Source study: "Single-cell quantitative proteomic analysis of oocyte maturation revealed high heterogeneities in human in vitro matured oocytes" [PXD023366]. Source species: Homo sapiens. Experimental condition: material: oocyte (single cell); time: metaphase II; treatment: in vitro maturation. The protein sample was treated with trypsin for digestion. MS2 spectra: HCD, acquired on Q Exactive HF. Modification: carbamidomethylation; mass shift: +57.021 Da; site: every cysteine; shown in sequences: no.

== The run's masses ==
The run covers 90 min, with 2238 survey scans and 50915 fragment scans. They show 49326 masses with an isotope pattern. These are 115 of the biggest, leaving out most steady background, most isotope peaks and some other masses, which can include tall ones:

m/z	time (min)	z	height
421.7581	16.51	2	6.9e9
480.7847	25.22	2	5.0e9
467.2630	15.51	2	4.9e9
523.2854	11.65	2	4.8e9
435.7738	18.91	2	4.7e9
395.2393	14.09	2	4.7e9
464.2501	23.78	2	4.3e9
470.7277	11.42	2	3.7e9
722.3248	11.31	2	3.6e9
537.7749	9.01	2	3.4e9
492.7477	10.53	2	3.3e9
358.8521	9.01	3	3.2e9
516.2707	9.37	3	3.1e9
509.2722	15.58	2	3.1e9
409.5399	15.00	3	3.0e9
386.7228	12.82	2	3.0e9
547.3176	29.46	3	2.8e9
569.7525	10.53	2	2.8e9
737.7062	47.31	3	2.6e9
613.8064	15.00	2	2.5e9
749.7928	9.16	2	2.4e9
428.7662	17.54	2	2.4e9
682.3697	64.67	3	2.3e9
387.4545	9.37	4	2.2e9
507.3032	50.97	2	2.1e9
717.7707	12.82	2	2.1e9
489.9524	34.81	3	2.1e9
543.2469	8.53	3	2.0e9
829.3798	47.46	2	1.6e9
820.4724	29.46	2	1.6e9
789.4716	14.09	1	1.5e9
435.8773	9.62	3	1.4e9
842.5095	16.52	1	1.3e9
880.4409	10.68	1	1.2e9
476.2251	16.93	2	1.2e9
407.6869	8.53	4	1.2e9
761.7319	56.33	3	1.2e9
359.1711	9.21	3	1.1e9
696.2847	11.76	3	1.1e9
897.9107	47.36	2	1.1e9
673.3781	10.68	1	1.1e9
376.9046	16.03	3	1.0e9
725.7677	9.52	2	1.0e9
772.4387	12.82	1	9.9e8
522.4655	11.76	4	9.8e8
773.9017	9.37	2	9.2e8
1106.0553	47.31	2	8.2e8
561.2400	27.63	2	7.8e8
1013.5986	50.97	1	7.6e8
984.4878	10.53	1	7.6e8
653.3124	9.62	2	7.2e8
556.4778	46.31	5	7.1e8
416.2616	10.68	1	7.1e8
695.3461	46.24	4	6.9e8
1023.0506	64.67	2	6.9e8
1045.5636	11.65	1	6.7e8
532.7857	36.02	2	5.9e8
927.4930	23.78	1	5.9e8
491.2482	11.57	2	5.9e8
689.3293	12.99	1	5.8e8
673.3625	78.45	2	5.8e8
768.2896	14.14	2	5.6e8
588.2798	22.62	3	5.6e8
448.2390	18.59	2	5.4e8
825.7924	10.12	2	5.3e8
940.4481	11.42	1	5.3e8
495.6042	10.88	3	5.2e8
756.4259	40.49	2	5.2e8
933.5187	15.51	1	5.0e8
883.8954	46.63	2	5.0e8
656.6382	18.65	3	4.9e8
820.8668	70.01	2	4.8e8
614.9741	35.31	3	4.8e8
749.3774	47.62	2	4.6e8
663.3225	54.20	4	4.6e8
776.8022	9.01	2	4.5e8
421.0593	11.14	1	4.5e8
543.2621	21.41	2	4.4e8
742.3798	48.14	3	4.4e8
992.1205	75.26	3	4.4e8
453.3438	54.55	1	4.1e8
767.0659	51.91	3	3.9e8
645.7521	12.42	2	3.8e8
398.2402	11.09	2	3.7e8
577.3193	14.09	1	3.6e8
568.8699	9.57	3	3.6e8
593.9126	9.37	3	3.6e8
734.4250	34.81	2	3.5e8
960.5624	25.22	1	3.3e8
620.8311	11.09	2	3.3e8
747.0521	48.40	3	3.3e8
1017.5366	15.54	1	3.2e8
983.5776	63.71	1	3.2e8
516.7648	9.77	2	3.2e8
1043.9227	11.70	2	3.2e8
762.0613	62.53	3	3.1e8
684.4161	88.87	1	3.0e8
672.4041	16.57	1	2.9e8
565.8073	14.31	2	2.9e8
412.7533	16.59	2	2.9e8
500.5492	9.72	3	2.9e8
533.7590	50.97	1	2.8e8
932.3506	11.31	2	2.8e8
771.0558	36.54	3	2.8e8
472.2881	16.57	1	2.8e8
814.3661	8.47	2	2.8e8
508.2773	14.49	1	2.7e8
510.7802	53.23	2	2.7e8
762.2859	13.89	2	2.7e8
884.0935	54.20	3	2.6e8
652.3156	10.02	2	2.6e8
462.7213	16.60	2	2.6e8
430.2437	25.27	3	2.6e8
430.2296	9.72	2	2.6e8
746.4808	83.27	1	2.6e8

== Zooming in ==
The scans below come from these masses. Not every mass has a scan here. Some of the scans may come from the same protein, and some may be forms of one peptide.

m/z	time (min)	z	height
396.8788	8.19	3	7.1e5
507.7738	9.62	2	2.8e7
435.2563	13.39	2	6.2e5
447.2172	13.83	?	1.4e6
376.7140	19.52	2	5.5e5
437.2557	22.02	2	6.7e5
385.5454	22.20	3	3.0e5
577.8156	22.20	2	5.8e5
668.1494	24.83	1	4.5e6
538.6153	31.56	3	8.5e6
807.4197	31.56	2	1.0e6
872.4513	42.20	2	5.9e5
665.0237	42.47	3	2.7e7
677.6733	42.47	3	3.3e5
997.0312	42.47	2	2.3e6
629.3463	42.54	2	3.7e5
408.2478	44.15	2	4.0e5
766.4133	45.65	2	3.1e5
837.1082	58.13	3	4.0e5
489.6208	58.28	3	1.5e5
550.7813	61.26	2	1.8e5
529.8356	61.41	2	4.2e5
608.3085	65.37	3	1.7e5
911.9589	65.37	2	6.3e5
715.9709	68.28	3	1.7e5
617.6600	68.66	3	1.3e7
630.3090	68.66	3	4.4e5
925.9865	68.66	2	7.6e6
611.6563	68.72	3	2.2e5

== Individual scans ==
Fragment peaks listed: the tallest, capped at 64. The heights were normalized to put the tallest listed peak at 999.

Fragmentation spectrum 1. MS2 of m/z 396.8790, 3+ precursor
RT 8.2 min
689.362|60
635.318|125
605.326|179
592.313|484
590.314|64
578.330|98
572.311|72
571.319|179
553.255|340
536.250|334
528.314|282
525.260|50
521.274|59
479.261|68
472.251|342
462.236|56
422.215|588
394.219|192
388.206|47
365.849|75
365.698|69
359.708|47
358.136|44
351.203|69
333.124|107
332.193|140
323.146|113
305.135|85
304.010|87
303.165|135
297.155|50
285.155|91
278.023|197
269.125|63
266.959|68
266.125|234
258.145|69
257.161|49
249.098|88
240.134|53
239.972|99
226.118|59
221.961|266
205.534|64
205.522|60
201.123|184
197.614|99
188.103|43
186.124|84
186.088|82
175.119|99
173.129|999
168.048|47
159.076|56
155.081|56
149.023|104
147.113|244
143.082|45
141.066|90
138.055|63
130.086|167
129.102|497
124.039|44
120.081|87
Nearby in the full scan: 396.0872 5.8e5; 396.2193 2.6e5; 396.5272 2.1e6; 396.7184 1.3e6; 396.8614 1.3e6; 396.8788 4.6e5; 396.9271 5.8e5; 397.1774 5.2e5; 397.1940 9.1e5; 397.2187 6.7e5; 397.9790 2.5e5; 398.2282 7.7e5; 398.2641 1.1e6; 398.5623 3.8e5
Best match: NQDLISENKK - good, 90%
From: Transport and Golgi organization protein 1 homolog (MIA3, Q5JRA6)
Annotated peaks: 129.102 y1-18, 130.086 y1-17, 147.113 y1, 303.165 y5(2+), 358.136 b3, 359.708 y6(2+), 605.326 y5

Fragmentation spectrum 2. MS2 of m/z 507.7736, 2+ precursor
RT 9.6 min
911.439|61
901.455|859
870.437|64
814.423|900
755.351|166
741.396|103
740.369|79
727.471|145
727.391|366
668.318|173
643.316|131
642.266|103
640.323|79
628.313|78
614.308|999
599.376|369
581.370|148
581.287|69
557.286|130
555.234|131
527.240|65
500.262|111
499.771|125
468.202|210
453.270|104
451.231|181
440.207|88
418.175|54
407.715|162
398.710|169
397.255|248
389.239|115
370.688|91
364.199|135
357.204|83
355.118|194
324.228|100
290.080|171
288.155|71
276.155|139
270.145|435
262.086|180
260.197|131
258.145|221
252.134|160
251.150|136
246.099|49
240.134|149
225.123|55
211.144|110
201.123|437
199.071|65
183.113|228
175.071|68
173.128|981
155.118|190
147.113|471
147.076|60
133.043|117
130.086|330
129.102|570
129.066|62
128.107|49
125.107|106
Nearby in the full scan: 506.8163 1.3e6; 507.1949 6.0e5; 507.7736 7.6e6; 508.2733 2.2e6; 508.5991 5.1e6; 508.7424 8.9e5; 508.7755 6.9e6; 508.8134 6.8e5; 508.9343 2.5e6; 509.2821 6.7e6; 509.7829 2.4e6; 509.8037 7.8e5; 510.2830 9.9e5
Best match: LSSLGCHLK - firm, 99%
From: Arginase-2, mitochondrial (ARG2, P78540)
Annotated peaks: 129.102 y1-18, 130.086 y1-17, 133.043 imm(C(cam)), 147.076 internal SS-28, 147.113 y1, 173.128 a2, 175.071 internal SS, 183.113 b2-18, 201.123 b2, 240.134 internal SLG-18, 251.150 internal HL, 258.145 internal SLG, 260.197 y2, 270.145 b3-18, 288.155 b3, 355.118 internal GCH, 364.199 y6(2+), 397.255 y3, 398.710 y7-18(2+), 407.715 y7(2+), 418.175 internal SLGC, 451.231 y8(2+), 468.202 internal LGCH, 557.286 y4, 614.308 y5, 727.391 y6, 755.351 b7, 814.423 y7, 901.455 y8

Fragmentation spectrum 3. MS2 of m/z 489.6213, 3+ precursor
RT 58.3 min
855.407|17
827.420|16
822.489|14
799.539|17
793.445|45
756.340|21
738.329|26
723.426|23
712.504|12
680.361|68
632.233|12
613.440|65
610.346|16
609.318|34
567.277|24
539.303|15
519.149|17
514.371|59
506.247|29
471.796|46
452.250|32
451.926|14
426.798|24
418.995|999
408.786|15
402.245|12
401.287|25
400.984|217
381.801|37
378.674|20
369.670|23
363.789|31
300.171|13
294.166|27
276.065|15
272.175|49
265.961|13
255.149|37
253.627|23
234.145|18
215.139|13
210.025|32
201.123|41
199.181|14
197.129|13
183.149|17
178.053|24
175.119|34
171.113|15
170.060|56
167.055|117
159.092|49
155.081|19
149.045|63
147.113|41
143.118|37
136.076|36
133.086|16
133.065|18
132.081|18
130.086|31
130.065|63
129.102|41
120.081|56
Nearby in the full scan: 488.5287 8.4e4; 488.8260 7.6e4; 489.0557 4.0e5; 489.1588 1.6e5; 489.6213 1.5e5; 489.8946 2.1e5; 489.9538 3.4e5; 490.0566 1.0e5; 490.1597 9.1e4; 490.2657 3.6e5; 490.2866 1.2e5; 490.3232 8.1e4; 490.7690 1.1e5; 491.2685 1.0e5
Best match: LPGITYVLAHLNR - good, 90%
From: Protein DOP1A (DOP1A, Q5JWR5)
Annotated peaks: 136.076 imm(Y), 175.119 y1, 183.149 a2, 402.245 y3, 451.926 y12(3+), 539.303 y4, 610.346 y5, 723.426 y6, 822.489 y7
Probable co-eluting peptide: RHPDYSVVLLLR, charge 3, m/z 489.95; its peaks: 294.166 b2, 401.287 y3, 506.247 b4, 514.371 y4, 613.440 y5, 712.504 y6, 756.340 b6, 799.539 y7, 855.407 b7

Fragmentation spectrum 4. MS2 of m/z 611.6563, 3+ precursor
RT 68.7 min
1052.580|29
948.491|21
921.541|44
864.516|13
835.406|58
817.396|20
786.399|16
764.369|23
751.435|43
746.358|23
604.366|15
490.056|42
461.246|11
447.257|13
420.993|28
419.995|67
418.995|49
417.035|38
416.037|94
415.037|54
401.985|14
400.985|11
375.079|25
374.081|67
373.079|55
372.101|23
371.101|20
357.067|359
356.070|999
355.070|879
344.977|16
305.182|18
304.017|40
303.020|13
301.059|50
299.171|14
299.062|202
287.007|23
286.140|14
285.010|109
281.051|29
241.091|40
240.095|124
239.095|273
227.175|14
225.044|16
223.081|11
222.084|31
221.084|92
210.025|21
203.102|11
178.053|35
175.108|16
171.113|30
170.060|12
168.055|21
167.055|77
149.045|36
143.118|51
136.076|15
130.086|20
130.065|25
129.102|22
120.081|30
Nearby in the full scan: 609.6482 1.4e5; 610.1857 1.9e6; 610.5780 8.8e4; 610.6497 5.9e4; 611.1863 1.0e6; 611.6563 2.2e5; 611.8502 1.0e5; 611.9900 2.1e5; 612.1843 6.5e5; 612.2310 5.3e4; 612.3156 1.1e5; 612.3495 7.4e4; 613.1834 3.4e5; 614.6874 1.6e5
Best match: TTANLAVDVIAS(-18.01)SFGQTR - speculative, 20%; else TTANLAVDVIASS(-18.01)FGQTR - speculative, 20%; else none of these - tentative, 60%
From: Arginase-2, mitochondrial (ARG2, P78540), if the peptide is right
Annotated peaks under the best match: 120.081 imm(F), 175.108 a2, 203.102 b2, 461.246 y4, 746.358 y7-18, 764.369 y7, 786.399 b8, 817.396 y8-18, 835.406 y8, 948.491 y9

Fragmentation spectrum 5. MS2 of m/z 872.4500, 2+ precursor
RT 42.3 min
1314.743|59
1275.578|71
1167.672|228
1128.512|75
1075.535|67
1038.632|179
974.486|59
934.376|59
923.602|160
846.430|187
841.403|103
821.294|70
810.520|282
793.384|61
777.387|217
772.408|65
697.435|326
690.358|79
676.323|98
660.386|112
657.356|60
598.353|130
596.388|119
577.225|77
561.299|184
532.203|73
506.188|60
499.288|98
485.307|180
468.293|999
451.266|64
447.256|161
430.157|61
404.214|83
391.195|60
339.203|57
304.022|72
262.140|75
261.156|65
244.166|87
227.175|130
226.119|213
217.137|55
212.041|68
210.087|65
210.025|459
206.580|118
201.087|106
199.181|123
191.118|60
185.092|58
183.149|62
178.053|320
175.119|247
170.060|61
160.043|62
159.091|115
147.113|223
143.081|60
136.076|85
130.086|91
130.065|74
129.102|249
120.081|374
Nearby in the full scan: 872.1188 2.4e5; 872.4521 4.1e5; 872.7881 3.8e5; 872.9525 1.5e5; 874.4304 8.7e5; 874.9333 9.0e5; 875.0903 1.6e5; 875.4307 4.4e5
Best match: AEDNFEDIITKPPVR - firm, 99%
From: Cytoplasmic dynein 1 light intermediate chain 1 (DYNC1LI1, Q9Y6G9)
Annotated peaks: 120.081 imm(F), 175.119 y1, 201.087 b2, 430.157 b4, 451.266 y4-17, 468.293 y4, 506.188 internal EDNF, 577.225 b5, 596.388 y5, 697.435 y6, 772.408 y13(2+), 810.520 y7, 821.294 b7, 923.602 y8, 934.376 b8, 1038.632 y9, 1167.672 y10, 1314.743 y11

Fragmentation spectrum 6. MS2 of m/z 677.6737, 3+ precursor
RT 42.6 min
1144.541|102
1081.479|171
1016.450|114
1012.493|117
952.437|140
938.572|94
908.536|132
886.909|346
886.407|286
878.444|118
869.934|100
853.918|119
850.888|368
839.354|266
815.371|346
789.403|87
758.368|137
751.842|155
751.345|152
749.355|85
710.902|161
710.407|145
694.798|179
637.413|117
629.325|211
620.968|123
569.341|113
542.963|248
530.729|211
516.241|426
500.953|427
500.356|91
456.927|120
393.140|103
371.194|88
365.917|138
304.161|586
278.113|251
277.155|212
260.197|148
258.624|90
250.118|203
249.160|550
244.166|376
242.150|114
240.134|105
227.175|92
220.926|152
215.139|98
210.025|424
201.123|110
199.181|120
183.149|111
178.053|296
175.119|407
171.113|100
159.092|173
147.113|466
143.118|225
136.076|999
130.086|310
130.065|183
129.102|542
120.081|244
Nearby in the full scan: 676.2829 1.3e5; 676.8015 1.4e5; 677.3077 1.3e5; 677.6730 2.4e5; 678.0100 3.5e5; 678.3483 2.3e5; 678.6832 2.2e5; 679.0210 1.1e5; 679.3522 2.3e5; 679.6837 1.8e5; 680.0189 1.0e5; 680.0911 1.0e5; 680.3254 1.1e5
Best match: AVGPHQFLGDQEAIQAAIK + a potassium ion in place of a proton (+37.956 Da) (site open) - good, 90%
From: Bisphosphoglycerate mutase (BPGM, P07738)
Annotated peaks: 120.081 imm(F), 129.102 y1-18, 130.086 y1-17, 143.118 a2, 147.113 y1, 171.113 b2, 260.197 y2, 530.729 b10(2+), 620.968 y17(3+), 694.798 b13(2+), 751.345 b14(2+), 751.842 b14(2+) 13C, 815.371 b15(2+), 850.888 b16(2+), 853.918 y15(2+), 886.407 b17(2+), 886.909 b17(2+) 13C

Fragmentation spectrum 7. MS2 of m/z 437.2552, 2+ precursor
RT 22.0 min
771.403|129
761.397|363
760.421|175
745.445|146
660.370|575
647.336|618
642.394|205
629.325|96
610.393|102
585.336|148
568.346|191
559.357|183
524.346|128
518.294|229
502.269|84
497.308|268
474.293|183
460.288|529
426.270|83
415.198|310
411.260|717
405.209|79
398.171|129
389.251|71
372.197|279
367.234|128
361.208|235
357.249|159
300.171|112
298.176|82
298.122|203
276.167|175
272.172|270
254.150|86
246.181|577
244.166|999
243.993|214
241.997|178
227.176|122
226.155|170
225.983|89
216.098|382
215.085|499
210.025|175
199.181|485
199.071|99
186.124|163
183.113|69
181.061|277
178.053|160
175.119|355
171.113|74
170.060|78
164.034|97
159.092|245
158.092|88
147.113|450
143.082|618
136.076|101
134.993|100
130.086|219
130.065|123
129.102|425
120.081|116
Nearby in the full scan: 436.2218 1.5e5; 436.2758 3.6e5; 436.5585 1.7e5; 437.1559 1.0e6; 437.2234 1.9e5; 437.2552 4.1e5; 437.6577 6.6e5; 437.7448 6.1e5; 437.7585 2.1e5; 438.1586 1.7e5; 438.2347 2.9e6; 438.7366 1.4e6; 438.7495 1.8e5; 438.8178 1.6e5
Best match: LLELETR - firm, 99%
From: Citron Rho-interacting kinase (CIT, O14578)
Annotated peaks: 158.092 y1-17, 175.119 y1, 199.181 a2, 227.176 b2, 276.167 y2, 372.197 y6-17(2+), 405.209 y3, 518.294 y4, 629.325 y5-18, 647.336 y5, 760.421 y6

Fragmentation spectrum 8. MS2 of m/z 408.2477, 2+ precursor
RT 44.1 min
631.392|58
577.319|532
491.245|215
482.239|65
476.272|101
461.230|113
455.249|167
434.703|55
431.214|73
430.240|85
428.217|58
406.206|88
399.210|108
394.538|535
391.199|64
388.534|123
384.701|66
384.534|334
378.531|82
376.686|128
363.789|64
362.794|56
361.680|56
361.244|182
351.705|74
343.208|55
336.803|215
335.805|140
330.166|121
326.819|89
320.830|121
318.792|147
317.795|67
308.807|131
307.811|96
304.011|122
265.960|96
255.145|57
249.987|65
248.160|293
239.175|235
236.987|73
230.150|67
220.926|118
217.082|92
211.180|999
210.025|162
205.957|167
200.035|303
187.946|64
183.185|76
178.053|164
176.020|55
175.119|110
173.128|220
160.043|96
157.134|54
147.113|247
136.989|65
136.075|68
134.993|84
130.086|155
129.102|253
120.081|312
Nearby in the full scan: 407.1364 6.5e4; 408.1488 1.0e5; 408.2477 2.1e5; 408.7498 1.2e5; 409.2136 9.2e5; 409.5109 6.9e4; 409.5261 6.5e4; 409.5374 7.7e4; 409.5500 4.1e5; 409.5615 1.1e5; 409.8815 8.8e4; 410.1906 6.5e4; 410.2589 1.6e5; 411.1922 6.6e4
Best match: no peptide assigned

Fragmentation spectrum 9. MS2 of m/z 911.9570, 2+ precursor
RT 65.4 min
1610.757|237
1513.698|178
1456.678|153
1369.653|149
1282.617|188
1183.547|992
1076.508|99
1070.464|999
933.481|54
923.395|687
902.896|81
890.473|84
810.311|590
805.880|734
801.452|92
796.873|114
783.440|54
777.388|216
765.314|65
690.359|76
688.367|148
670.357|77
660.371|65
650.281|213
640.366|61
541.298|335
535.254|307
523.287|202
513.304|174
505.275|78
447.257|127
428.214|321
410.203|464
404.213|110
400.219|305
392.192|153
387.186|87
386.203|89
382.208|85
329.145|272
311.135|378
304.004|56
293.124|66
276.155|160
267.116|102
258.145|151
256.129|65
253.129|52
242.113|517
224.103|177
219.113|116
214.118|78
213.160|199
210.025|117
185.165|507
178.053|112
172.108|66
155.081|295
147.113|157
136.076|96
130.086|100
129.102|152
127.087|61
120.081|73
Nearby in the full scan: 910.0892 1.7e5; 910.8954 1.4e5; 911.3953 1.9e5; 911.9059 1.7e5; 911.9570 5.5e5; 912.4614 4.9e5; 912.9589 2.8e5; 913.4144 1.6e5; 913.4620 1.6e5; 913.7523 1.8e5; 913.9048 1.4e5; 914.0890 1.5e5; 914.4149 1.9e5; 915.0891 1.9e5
Best match: VLPGSSVLFLCDMQEK - firm, 99%
From: Isochorismatase domain-containing protein 2 (ISOC2, Q96AB3)
Annotated peaks: 120.081 imm(F), 127.087 internal PG-28, 129.102 y1-18, 130.086 y1-17, 147.113 y1, 155.081 internal PG, 185.165 a2, 213.160 b2, 224.103 internal PGS-18, 242.113 internal PGS, 258.145 y2-18, 276.155 y2, 329.145 internal PGSS, 386.203 y3-18, 387.186 y3-17, 404.213 y3, 428.214 internal PGSSV, 447.257 internal SVLF, 513.304 a6, 523.287 b6-18, 535.254 y4, 541.298 b6, 640.366 b7, 650.281 y5, 796.873 y14-18(2+), 805.880 y14(2+), 810.311 y6, 923.395 y7, 1070.464 y8, 1183.547 y9, 1282.617 y10, 1369.653 y11, 1456.678 y12, 1513.698 y13, 1610.757 y14

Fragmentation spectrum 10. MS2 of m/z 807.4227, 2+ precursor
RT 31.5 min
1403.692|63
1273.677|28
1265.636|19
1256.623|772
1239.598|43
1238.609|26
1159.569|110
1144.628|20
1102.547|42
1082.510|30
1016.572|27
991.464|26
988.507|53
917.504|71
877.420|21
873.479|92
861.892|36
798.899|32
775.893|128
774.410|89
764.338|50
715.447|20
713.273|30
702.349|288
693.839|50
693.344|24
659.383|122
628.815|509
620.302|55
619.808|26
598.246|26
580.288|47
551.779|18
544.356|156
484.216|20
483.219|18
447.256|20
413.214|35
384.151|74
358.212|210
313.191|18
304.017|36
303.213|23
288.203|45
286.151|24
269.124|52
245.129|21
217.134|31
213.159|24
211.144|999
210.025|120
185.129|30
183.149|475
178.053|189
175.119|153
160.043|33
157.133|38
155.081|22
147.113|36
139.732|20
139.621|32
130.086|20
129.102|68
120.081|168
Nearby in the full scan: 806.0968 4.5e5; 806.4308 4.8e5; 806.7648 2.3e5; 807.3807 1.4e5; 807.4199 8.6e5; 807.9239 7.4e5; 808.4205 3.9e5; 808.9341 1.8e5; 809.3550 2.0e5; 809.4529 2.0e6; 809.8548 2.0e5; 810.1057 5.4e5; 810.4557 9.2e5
Best match: PLFPGNDVDDQLKR - firm, 99%
From: Cyclin-dependent kinase 5 (CDK5, Q00535)
Annotated peaks: 120.081 imm(F), 155.081 internal PG, 175.119 y1, 183.149 a2, 211.144 b2, 217.134 internal FP-28, 245.129 internal FP, 269.124 internal PGN, 303.213 y2, 358.212 b3, 384.151 internal PGND, 483.219 internal PGNDV, 544.356 y4, 551.779 y9(2+), 580.288 y10(2+), 598.246 internal PGNDVD, 619.808 y11-18(2+), 620.302 y11-17(2+), 628.815 y11(2+), 659.383 y5, 693.344 y12-18(2+), 693.839 y12-17(2+), 702.349 y12(2+), 774.410 y6, 798.899 parent-17(2+), 873.479 y7, 988.507 y8, 1102.547 y9, 1159.569 y10, 1238.609 y11-18, 1239.598 y11-17, 1256.623 y11, 1403.692 y12

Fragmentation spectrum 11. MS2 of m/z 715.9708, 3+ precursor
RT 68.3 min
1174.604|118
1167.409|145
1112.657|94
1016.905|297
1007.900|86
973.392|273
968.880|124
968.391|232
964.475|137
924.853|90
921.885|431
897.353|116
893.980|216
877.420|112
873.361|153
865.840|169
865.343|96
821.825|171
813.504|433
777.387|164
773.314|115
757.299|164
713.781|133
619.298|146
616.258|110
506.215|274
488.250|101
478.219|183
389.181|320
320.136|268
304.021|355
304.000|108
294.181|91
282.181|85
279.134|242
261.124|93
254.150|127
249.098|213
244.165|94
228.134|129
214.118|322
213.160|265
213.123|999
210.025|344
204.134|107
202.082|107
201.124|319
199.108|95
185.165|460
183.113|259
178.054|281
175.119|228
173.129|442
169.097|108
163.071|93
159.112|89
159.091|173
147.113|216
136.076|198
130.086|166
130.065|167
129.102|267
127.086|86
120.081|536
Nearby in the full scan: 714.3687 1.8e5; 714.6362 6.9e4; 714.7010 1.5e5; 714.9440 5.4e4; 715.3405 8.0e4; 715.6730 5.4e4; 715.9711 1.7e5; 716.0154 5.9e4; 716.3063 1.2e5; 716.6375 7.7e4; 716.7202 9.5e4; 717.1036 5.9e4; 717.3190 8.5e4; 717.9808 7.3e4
Best match: ISAEEALQHPYFSDFCPP, carrying a calcium ion in place of two protons (+37.947 Da) at an undetermined site - tentative, 40%; else none of these - tentative, 60%
From: Cyclin-dependent kinase 5 (CDK5, Q00535), if the peptide is right
Annotated peaks: 120.081 imm(F), 136.076 imm(Y), 173.129 a2, 183.113 b2-18, 201.124 b2, 213.123 y2, 244.165 a3, 254.150 b3-18, 773.314 y12(2+), 873.361 y14(2+), 973.392 y16(2+), 1007.900 y17-18(2+), 1016.905 y17(2+), 1167.409 y9

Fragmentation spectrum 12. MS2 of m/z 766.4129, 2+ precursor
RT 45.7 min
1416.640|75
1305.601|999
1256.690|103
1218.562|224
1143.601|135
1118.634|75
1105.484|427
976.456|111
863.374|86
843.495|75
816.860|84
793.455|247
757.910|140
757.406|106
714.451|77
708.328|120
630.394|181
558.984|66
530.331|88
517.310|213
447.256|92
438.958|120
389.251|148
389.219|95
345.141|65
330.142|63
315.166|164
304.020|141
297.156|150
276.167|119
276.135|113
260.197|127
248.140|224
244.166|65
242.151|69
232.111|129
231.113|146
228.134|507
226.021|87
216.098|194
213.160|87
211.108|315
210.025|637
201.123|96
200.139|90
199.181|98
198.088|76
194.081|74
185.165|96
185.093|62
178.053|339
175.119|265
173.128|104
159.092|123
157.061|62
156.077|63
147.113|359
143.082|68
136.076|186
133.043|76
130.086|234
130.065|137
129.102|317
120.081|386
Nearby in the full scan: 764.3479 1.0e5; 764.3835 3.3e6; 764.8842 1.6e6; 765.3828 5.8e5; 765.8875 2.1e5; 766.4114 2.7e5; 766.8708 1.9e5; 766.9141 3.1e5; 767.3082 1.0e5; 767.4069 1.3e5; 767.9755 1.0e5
Best match: QFLGDQEAIQAAIK - firm, 99%
From: Bisphosphoglycerate mutase (BPGM, P07738)
Annotated peaks: 120.081 imm(F), 129.102 y1-18, 130.086 y1-17, 147.113 y1, 248.140 a2, 260.197 y2, 276.135 b2, 389.219 b3, 530.331 y5, 714.451 y7, 757.406 parent-18(2+), 757.910 parent-18(2+) 13C, 843.495 y8, 1143.601 y11, 1256.690 y12

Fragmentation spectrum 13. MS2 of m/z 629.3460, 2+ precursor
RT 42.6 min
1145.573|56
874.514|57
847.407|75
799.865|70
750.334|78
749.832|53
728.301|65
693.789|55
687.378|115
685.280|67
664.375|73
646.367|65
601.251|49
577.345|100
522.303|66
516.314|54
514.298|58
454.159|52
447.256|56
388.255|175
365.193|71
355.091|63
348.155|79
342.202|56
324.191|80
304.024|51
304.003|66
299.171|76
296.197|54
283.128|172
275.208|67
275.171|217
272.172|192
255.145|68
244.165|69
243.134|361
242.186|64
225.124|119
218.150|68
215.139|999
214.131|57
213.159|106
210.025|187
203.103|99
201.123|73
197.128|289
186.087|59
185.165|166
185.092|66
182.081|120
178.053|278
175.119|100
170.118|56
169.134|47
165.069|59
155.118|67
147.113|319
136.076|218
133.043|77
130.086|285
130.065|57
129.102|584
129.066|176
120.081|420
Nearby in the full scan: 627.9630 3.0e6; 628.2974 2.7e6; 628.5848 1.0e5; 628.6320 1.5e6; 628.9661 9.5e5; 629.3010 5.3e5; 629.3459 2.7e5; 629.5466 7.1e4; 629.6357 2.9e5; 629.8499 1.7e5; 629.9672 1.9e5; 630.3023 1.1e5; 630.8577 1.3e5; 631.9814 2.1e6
Best match: QVHLVSPLTTY - good, 90%
From: Lipid scramblase CLPTM1L (CLPTM1L, Q96KA5)
Annotated peaks: 136.076 imm(Y), 182.081 y1, 283.128 y2, 365.193 b3, 577.345 b5, 646.367 b6-18, 664.375 b6, 874.514 b8

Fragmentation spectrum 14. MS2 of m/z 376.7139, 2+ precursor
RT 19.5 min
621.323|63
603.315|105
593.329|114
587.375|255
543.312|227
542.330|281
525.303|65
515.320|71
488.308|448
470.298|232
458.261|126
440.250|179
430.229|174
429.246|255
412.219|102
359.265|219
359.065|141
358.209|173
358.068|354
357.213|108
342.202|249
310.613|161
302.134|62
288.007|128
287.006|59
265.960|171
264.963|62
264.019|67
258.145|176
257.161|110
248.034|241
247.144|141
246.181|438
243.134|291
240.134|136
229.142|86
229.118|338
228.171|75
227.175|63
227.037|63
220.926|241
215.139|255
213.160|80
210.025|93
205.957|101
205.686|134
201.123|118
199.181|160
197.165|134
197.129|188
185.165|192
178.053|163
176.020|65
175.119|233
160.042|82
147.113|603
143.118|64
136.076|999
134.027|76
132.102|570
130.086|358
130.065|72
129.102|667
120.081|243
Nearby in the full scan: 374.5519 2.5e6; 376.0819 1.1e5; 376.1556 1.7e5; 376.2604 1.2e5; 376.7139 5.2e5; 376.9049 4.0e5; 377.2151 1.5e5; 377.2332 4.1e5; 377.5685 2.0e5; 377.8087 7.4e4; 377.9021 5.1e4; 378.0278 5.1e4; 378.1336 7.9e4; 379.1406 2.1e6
Best match: LTAATYL - good, 90%
From: Phosphatidylinositol 4-phosphate 3-kinase C2 domain-containing subunit alpha (PIK3C2A, O00443)
Annotated peaks: 132.102 y1, 136.076 imm(Y), 197.129 b2-18, 215.139 b2, 357.213 b4, 440.250 b5-18, 458.261 b5, 593.329 a6, 603.315 b6-18, 621.323 b6

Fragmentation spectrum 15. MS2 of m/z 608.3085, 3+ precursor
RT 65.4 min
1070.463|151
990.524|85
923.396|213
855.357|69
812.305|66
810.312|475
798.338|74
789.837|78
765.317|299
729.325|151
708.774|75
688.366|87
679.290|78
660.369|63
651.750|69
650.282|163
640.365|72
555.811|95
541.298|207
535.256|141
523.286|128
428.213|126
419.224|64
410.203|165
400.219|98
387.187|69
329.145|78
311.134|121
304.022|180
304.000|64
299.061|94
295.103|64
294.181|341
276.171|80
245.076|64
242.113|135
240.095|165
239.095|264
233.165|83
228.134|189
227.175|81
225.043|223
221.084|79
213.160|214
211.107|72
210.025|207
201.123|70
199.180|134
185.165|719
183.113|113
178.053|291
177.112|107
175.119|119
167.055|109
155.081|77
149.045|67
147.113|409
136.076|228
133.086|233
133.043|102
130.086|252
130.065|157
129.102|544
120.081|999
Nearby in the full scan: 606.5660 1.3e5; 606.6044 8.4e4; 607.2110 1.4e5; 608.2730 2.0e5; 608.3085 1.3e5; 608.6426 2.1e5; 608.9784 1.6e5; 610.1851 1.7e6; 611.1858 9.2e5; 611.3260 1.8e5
The same neutral mass as scan 9, at another charge and at about the same time. Shared peaks include scan 9's b6, b7, y1, y4, y5, y6, y7 and y8.
Best match: VLPGSSVLFLCDMQEK - firm, 99%
From: Isochorismatase domain-containing protein 2 (ISOC2, Q96AB3)
Annotated peaks: 120.081 imm(F), 129.102 y1-18, 130.086 y1-17, 133.043 imm(C(cam)), 147.113 y1, 185.165 a2, 213.160 b2, 242.113 internal PGS, 329.145 internal PGSS, 387.187 y3-17, 428.213 internal PGSSV, 523.286 b6-18, 535.256 y4, 541.298 b6, 640.365 b7, 650.282 y5, 810.312 y6, 923.396 y7, 1070.463 y8

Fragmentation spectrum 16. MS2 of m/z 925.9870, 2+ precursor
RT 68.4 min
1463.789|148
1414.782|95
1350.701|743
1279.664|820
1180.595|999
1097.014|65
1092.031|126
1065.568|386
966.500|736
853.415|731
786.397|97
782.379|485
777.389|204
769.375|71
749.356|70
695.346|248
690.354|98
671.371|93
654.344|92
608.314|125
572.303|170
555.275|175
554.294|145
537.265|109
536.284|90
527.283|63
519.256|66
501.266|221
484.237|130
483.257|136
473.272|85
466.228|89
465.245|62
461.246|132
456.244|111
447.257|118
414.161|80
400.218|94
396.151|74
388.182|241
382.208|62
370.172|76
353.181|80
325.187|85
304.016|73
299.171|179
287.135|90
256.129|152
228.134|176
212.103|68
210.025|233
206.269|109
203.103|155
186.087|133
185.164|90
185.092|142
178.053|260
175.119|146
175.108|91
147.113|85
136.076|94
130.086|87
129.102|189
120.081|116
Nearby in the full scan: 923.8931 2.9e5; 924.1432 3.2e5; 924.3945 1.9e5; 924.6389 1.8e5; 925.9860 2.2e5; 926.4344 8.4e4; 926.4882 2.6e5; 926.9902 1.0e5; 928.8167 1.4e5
Best match: TTANLAVDVIASSFGQTR - firm, 99%
From: Arginase-2, mitochondrial (ARG2, P78540)
Annotated peaks: 120.081 imm(F), 175.108 a2, 175.119 y1, 185.092 b2-18, 186.087 internal AN, 203.103 b2, 228.134 internal NL, 256.129 b3-18, 287.135 internal TAN, 299.171 internal ANL, 370.172 b4-18, 388.182 b4, 400.218 internal TANL, 461.246 y4, 473.272 a5, 483.257 b5-18, 484.237 b5-17, 501.266 b5, 554.294 b6-18, 555.275 b6-17, 572.303 b6, 608.314 y5, 654.344 b7-17, 671.371 b7, 695.346 y6, 769.375 b8-17, 782.379 y7, 786.397 b8, 853.415 y8, 966.500 y9, 1065.568 y10, 1180.595 y11, 1279.664 y12, 1350.701 y13, 1463.789 y14

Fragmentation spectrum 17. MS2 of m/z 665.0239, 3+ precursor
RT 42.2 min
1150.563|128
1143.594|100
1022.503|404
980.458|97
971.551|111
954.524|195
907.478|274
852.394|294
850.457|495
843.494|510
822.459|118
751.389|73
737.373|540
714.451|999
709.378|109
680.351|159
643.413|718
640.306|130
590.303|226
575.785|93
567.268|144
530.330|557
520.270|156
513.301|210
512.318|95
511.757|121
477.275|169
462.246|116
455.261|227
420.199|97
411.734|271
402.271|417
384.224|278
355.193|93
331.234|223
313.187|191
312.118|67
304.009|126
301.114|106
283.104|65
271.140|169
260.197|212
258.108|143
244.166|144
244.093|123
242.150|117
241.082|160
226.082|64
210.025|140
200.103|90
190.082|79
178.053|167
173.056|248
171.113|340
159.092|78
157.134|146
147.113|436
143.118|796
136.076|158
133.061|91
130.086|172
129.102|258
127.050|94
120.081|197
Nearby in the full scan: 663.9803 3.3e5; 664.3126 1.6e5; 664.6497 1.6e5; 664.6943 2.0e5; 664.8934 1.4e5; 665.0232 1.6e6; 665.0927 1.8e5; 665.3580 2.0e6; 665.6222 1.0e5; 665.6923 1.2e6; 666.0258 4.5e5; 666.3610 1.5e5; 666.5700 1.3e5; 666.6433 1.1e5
Compared with scan 6, this peptide measures about 37.95 Da lighter. Shared peaks include that scan's b2, y1 and y2. Moved by the same mass, divided by the ion's charge: scan 6's b10(2+) to 511.757.
Best match: AVGPHQFLGDQEAIQAAIK - firm, 99%
From: Bisphosphoglycerate mutase (BPGM, P07738)
Annotated peaks: 120.081 imm(F), 129.102 y1-18, 130.086 y1-17, 143.118 a2, 147.113 y1, 171.113 b2, 173.056 internal GD, 200.103 internal QA, 242.150 internal IQ, 244.093 internal DQ, 258.108 internal QE, 260.197 y2, 271.140 internal QAA, 301.114 internal GDQ, 313.187 internal AIQ, 331.234 y3, 384.224 internal AIQA, 402.271 y4, 420.199 internal GPHQ, 462.246 b5, 477.275 y9-18(2+), 511.757 b10(2+), 513.301 y5-17, 530.330 y5, 567.268 b11-17(2+), 575.785 b11(2+), 590.303 b6, 640.306 b12(2+), 643.413 y6, 680.351 internal PHQFLG, 709.378 a7, 714.451 y7, 737.373 b7, 822.459 a8, 843.494 y8, 850.457 b8, 907.478 b9, 954.524 y9-17, 971.551 y9, 1022.503 b10, 1143.594 y11, 1150.563 b11

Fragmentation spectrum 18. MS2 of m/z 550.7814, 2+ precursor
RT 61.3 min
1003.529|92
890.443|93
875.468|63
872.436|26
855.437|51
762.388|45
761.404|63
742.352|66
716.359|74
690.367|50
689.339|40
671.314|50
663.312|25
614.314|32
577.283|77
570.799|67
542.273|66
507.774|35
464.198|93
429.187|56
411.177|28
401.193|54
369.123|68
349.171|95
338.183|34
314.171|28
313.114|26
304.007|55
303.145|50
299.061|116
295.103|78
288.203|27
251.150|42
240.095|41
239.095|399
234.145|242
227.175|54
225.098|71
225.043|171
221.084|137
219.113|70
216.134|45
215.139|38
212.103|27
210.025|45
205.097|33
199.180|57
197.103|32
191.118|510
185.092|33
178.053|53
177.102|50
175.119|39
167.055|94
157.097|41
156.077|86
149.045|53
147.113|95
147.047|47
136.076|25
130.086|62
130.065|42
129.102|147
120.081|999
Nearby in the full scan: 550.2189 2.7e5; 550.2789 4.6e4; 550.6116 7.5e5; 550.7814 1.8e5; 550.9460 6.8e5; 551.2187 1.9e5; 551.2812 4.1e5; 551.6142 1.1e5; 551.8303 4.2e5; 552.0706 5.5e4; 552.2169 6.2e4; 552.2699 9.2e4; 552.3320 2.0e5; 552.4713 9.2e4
Best match: SPNISWLFH - speculative, 25%; else none of these - fair, 75%
From: E3 ubiquitin-protein ligase synoviolin (SYVN1, Q86TM6), if the peptide is right
Annotated peaks: 120.081 imm(F), 156.077 y1, 157.097 a2, 185.092 b2, 303.145 y2, 542.273 parent-17(2+), 689.339 y5

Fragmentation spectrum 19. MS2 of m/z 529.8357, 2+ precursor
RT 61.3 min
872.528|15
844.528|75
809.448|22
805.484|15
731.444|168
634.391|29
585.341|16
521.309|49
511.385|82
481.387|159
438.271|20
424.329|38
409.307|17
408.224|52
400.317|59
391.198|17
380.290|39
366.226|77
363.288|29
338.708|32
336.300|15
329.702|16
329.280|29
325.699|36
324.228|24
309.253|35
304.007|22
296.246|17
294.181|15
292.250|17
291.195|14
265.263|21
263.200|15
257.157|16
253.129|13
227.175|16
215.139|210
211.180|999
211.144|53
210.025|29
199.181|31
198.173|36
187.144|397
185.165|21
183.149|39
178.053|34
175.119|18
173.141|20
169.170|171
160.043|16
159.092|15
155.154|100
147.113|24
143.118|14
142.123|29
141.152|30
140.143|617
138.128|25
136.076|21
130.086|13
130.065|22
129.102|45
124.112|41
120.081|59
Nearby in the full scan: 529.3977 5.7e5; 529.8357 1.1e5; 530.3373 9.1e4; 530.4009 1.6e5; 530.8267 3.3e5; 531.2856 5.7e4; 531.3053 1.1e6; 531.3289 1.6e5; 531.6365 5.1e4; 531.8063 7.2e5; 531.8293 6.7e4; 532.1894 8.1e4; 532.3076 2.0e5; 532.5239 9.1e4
Best match: TILPLINFK - firm, 99%
From: 1-phosphatidylinositol 4,5-bisphosphate phosphodiesterase gamma-2 (PLCG2, P16885)
Annotated peaks: 120.081 imm(F), 129.102 y1-18, 130.086 y1-17, 147.113 y1, 187.144 a2, 215.139 b2, 294.181 y2, 324.228 internal ILP, 366.226 y6(2+), 391.198 y3-17, 408.224 y3, 438.271 internal PLIN, 521.309 y4, 585.341 internal PLINF, 634.391 y5, 731.444 y6, 844.528 y7

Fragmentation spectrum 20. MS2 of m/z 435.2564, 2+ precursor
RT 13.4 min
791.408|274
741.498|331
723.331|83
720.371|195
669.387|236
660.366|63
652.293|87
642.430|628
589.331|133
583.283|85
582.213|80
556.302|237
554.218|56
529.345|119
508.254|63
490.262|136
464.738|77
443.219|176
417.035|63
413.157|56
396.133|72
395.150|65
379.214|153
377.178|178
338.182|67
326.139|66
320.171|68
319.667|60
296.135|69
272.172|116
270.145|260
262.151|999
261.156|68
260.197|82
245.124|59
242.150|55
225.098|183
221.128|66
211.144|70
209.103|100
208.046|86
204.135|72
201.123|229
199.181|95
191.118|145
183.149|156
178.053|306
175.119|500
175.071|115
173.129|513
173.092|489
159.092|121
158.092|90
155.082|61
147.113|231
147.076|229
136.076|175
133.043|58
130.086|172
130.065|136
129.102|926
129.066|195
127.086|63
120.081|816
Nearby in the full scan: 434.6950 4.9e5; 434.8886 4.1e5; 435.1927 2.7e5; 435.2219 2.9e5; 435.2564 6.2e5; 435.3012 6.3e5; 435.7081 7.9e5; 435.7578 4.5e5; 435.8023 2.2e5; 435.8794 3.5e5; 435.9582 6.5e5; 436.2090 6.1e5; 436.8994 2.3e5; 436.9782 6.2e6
Best match: SLLIMHR - good, 95%
From: Amidophosphoribosyltransferase (PPAT, Q06203)
Annotated peaks: 158.092 y1-17, 173.129 a2, 175.119 y1, 201.123 b2, 270.145 y4-17(2+), 443.219 y3, 556.302 y4, 669.387 y5

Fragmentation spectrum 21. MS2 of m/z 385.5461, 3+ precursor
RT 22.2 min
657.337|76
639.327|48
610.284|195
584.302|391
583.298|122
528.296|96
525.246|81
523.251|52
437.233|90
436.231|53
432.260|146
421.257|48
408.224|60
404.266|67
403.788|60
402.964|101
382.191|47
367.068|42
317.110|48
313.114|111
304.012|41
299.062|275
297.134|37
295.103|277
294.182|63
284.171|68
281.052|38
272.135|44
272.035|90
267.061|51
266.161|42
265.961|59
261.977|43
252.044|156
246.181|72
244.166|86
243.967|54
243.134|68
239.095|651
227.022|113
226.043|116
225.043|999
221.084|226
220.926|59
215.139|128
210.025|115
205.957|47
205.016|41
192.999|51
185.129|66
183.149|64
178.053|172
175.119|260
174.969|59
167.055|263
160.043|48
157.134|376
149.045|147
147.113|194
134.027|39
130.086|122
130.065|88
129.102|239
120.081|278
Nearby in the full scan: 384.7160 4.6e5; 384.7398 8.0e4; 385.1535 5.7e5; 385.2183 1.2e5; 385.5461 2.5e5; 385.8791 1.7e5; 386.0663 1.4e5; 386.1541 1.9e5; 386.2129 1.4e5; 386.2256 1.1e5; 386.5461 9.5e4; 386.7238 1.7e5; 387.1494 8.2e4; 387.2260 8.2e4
Best match: KFGVLSDNFK - good, 90%
From: Amidophosphoribosyltransferase (PPAT, Q06203)
Annotated peaks: 120.081 imm(F), 129.102 y1-18, 130.086 y1-17, 147.113 y1, 294.182 y2, 297.134 y5-17(2+), 404.266 a4, 408.224 y3, 432.260 b4, 523.251 y4, 610.284 y5

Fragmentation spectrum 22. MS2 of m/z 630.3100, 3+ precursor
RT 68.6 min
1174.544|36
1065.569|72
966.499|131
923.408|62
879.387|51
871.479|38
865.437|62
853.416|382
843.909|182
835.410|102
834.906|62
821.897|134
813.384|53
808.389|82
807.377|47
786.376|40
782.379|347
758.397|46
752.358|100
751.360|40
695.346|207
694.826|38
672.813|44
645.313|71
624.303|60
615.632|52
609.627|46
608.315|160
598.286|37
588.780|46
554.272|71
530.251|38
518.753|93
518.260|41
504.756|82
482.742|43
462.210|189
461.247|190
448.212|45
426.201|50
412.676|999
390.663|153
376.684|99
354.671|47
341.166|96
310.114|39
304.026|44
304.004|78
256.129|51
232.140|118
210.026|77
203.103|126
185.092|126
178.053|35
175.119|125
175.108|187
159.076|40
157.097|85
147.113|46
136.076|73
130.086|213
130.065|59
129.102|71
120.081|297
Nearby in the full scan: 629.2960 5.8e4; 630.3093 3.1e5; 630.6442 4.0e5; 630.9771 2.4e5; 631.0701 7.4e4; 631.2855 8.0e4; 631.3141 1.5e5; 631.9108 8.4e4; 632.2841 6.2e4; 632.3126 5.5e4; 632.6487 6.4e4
Compared with scan 16, the neutral mass is about 37.95 Da heavier. Recurring here: scan 16's y1, y4, y5, y6, y7, y8, y9 and y10.
Best match: TTANLAVDVIASSFGQTR with a calcium ion in place of two protons (+37.947 Da) (unlocalised) - good, 90%
From: Arginase-2, mitochondrial (ARG2, P78540)
Annotated peaks: 120.081 imm(F), 159.076 internal AS, 175.108 a2, 175.119 y1, 185.092 b2-18, 203.103 b2, 256.129 b3-18, 461.247 y4, 608.315 y5, 624.303 parent-18(3+), 694.826 y13(2+), 695.346 y6, 782.379 y7, 808.389 y15(2+), 834.906 y16-18(2+), 835.410 y8-18, 843.909 y16(2+), 853.416 y8, 923.408 b9, 966.499 y9, 1065.569 y10

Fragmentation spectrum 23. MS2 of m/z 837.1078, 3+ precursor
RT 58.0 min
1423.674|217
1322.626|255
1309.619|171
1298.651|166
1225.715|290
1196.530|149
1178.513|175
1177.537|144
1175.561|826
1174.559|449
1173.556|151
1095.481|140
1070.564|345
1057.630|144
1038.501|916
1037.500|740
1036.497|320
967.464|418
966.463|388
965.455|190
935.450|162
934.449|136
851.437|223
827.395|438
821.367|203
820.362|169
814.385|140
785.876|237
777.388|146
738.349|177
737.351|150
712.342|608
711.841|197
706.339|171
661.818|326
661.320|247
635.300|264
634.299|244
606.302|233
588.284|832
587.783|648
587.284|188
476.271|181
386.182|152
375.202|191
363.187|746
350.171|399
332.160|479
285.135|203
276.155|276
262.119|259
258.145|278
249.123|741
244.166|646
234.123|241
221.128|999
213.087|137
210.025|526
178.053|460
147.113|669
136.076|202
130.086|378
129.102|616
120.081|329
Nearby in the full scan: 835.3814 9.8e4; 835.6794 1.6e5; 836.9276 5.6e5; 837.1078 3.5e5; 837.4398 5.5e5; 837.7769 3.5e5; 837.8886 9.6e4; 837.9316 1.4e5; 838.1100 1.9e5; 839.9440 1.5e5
Best match: LPDYKPYPM(+15.99)YPATTSLVNVVPK - tentative, 60%; else none of these - tentative, 40%
From: Cyclin-dependent kinase 5 (CDK5, Q00535), if the peptide is right
Annotated peaks: 129.102 y1-18, 130.086 y1-17, 136.076 imm(Y), 147.113 y1, 244.166 y2, 634.299 b10-17(2+), 1057.630 y10, 1225.715 y12

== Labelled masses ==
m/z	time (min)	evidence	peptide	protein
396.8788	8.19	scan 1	NQDLISENKK	MIA3
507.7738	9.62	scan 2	LSSLGCHLK	ARG2
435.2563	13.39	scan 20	SLLIMHR	PPAT
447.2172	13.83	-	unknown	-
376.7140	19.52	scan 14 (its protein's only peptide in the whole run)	LTAATYL	PIK3C2A (rests on one peptide)
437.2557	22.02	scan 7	LLELETR	CIT
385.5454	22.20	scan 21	KFGVLSDNFK	PPAT
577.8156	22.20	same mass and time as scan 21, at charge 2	KFGVLSDNFK	PPAT
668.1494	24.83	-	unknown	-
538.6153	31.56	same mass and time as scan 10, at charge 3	PLFPGNDVDDQLKR	CDK5
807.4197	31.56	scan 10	PLFPGNDVDDQLKR	CDK5
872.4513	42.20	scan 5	AEDNFEDIITKPPVR	DYNC1LI1
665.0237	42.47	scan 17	AVGPHQFLGDQEAIQAAIK	BPGM
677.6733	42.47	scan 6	AVGPHQFLGDQEAIQAAIK, carrying a potassium ion in place of a proton (+37.956 Da) at an undetermined site	BPGM
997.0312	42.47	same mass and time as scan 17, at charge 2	AVGPHQFLGDQEAIQAAIK	BPGM
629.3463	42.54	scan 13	QVHLVSPLTTY	CLPTM1L
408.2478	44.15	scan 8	unknown	-
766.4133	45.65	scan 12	QFLGDQEAIQAAIK	BPGM
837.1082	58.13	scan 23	LPDYKPYPM(+15.99)YPATTSLVNVVPK (uncertain)	CDK5, if the peptide is right
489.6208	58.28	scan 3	LPGITYVLAHLNR	DOP1A
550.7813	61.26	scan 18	SPNISWLFH (only a guess)	SYVN1, if the peptide is right
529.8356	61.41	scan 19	TILPLINFK	PLCG2
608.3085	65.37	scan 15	VLPGSSVLFLCDMQEK	ISOC2
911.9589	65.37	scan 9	VLPGSSVLFLCDMQEK	ISOC2
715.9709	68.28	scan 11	ISAEEALQHPYFSDFCPP with a calcium ion in place of two protons (+37.947 Da) (unlocalised) (only a guess)	CDK5, if the peptide is right
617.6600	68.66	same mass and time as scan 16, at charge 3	TTANLAVDVIASSFGQTR	ARG2
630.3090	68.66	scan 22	TTANLAVDVIASSFGQTR and a calcium ion in place of two protons (+37.947 Da), position not fixed by the fragments	ARG2
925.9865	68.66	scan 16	TTANLAVDVIASSFGQTR	ARG2
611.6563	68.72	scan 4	TTANLAVDVIAS(-18.01)SFGQTR (only a guess)	ARG2, if the peptide is right

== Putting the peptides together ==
- Scans 2, 16 and 22: 2 peptides of Arginase-2, mitochondrial (ARG2, P78540). These scans cover residues 58-66 and 310-327 of its 354 residues. Scan 4 may belong here too.
- Scans 6, 12 and 17: 2 peptides of Bisphosphoglycerate mutase (BPGM, P07738). These scans cover residues 228-246 of its 259 residues.
- Scans 20 and 21: 2 peptides of Amidophosphoribosyltransferase (PPAT, Q06203). These scans cover residues 185-191 and 372-381 of its 517 residues.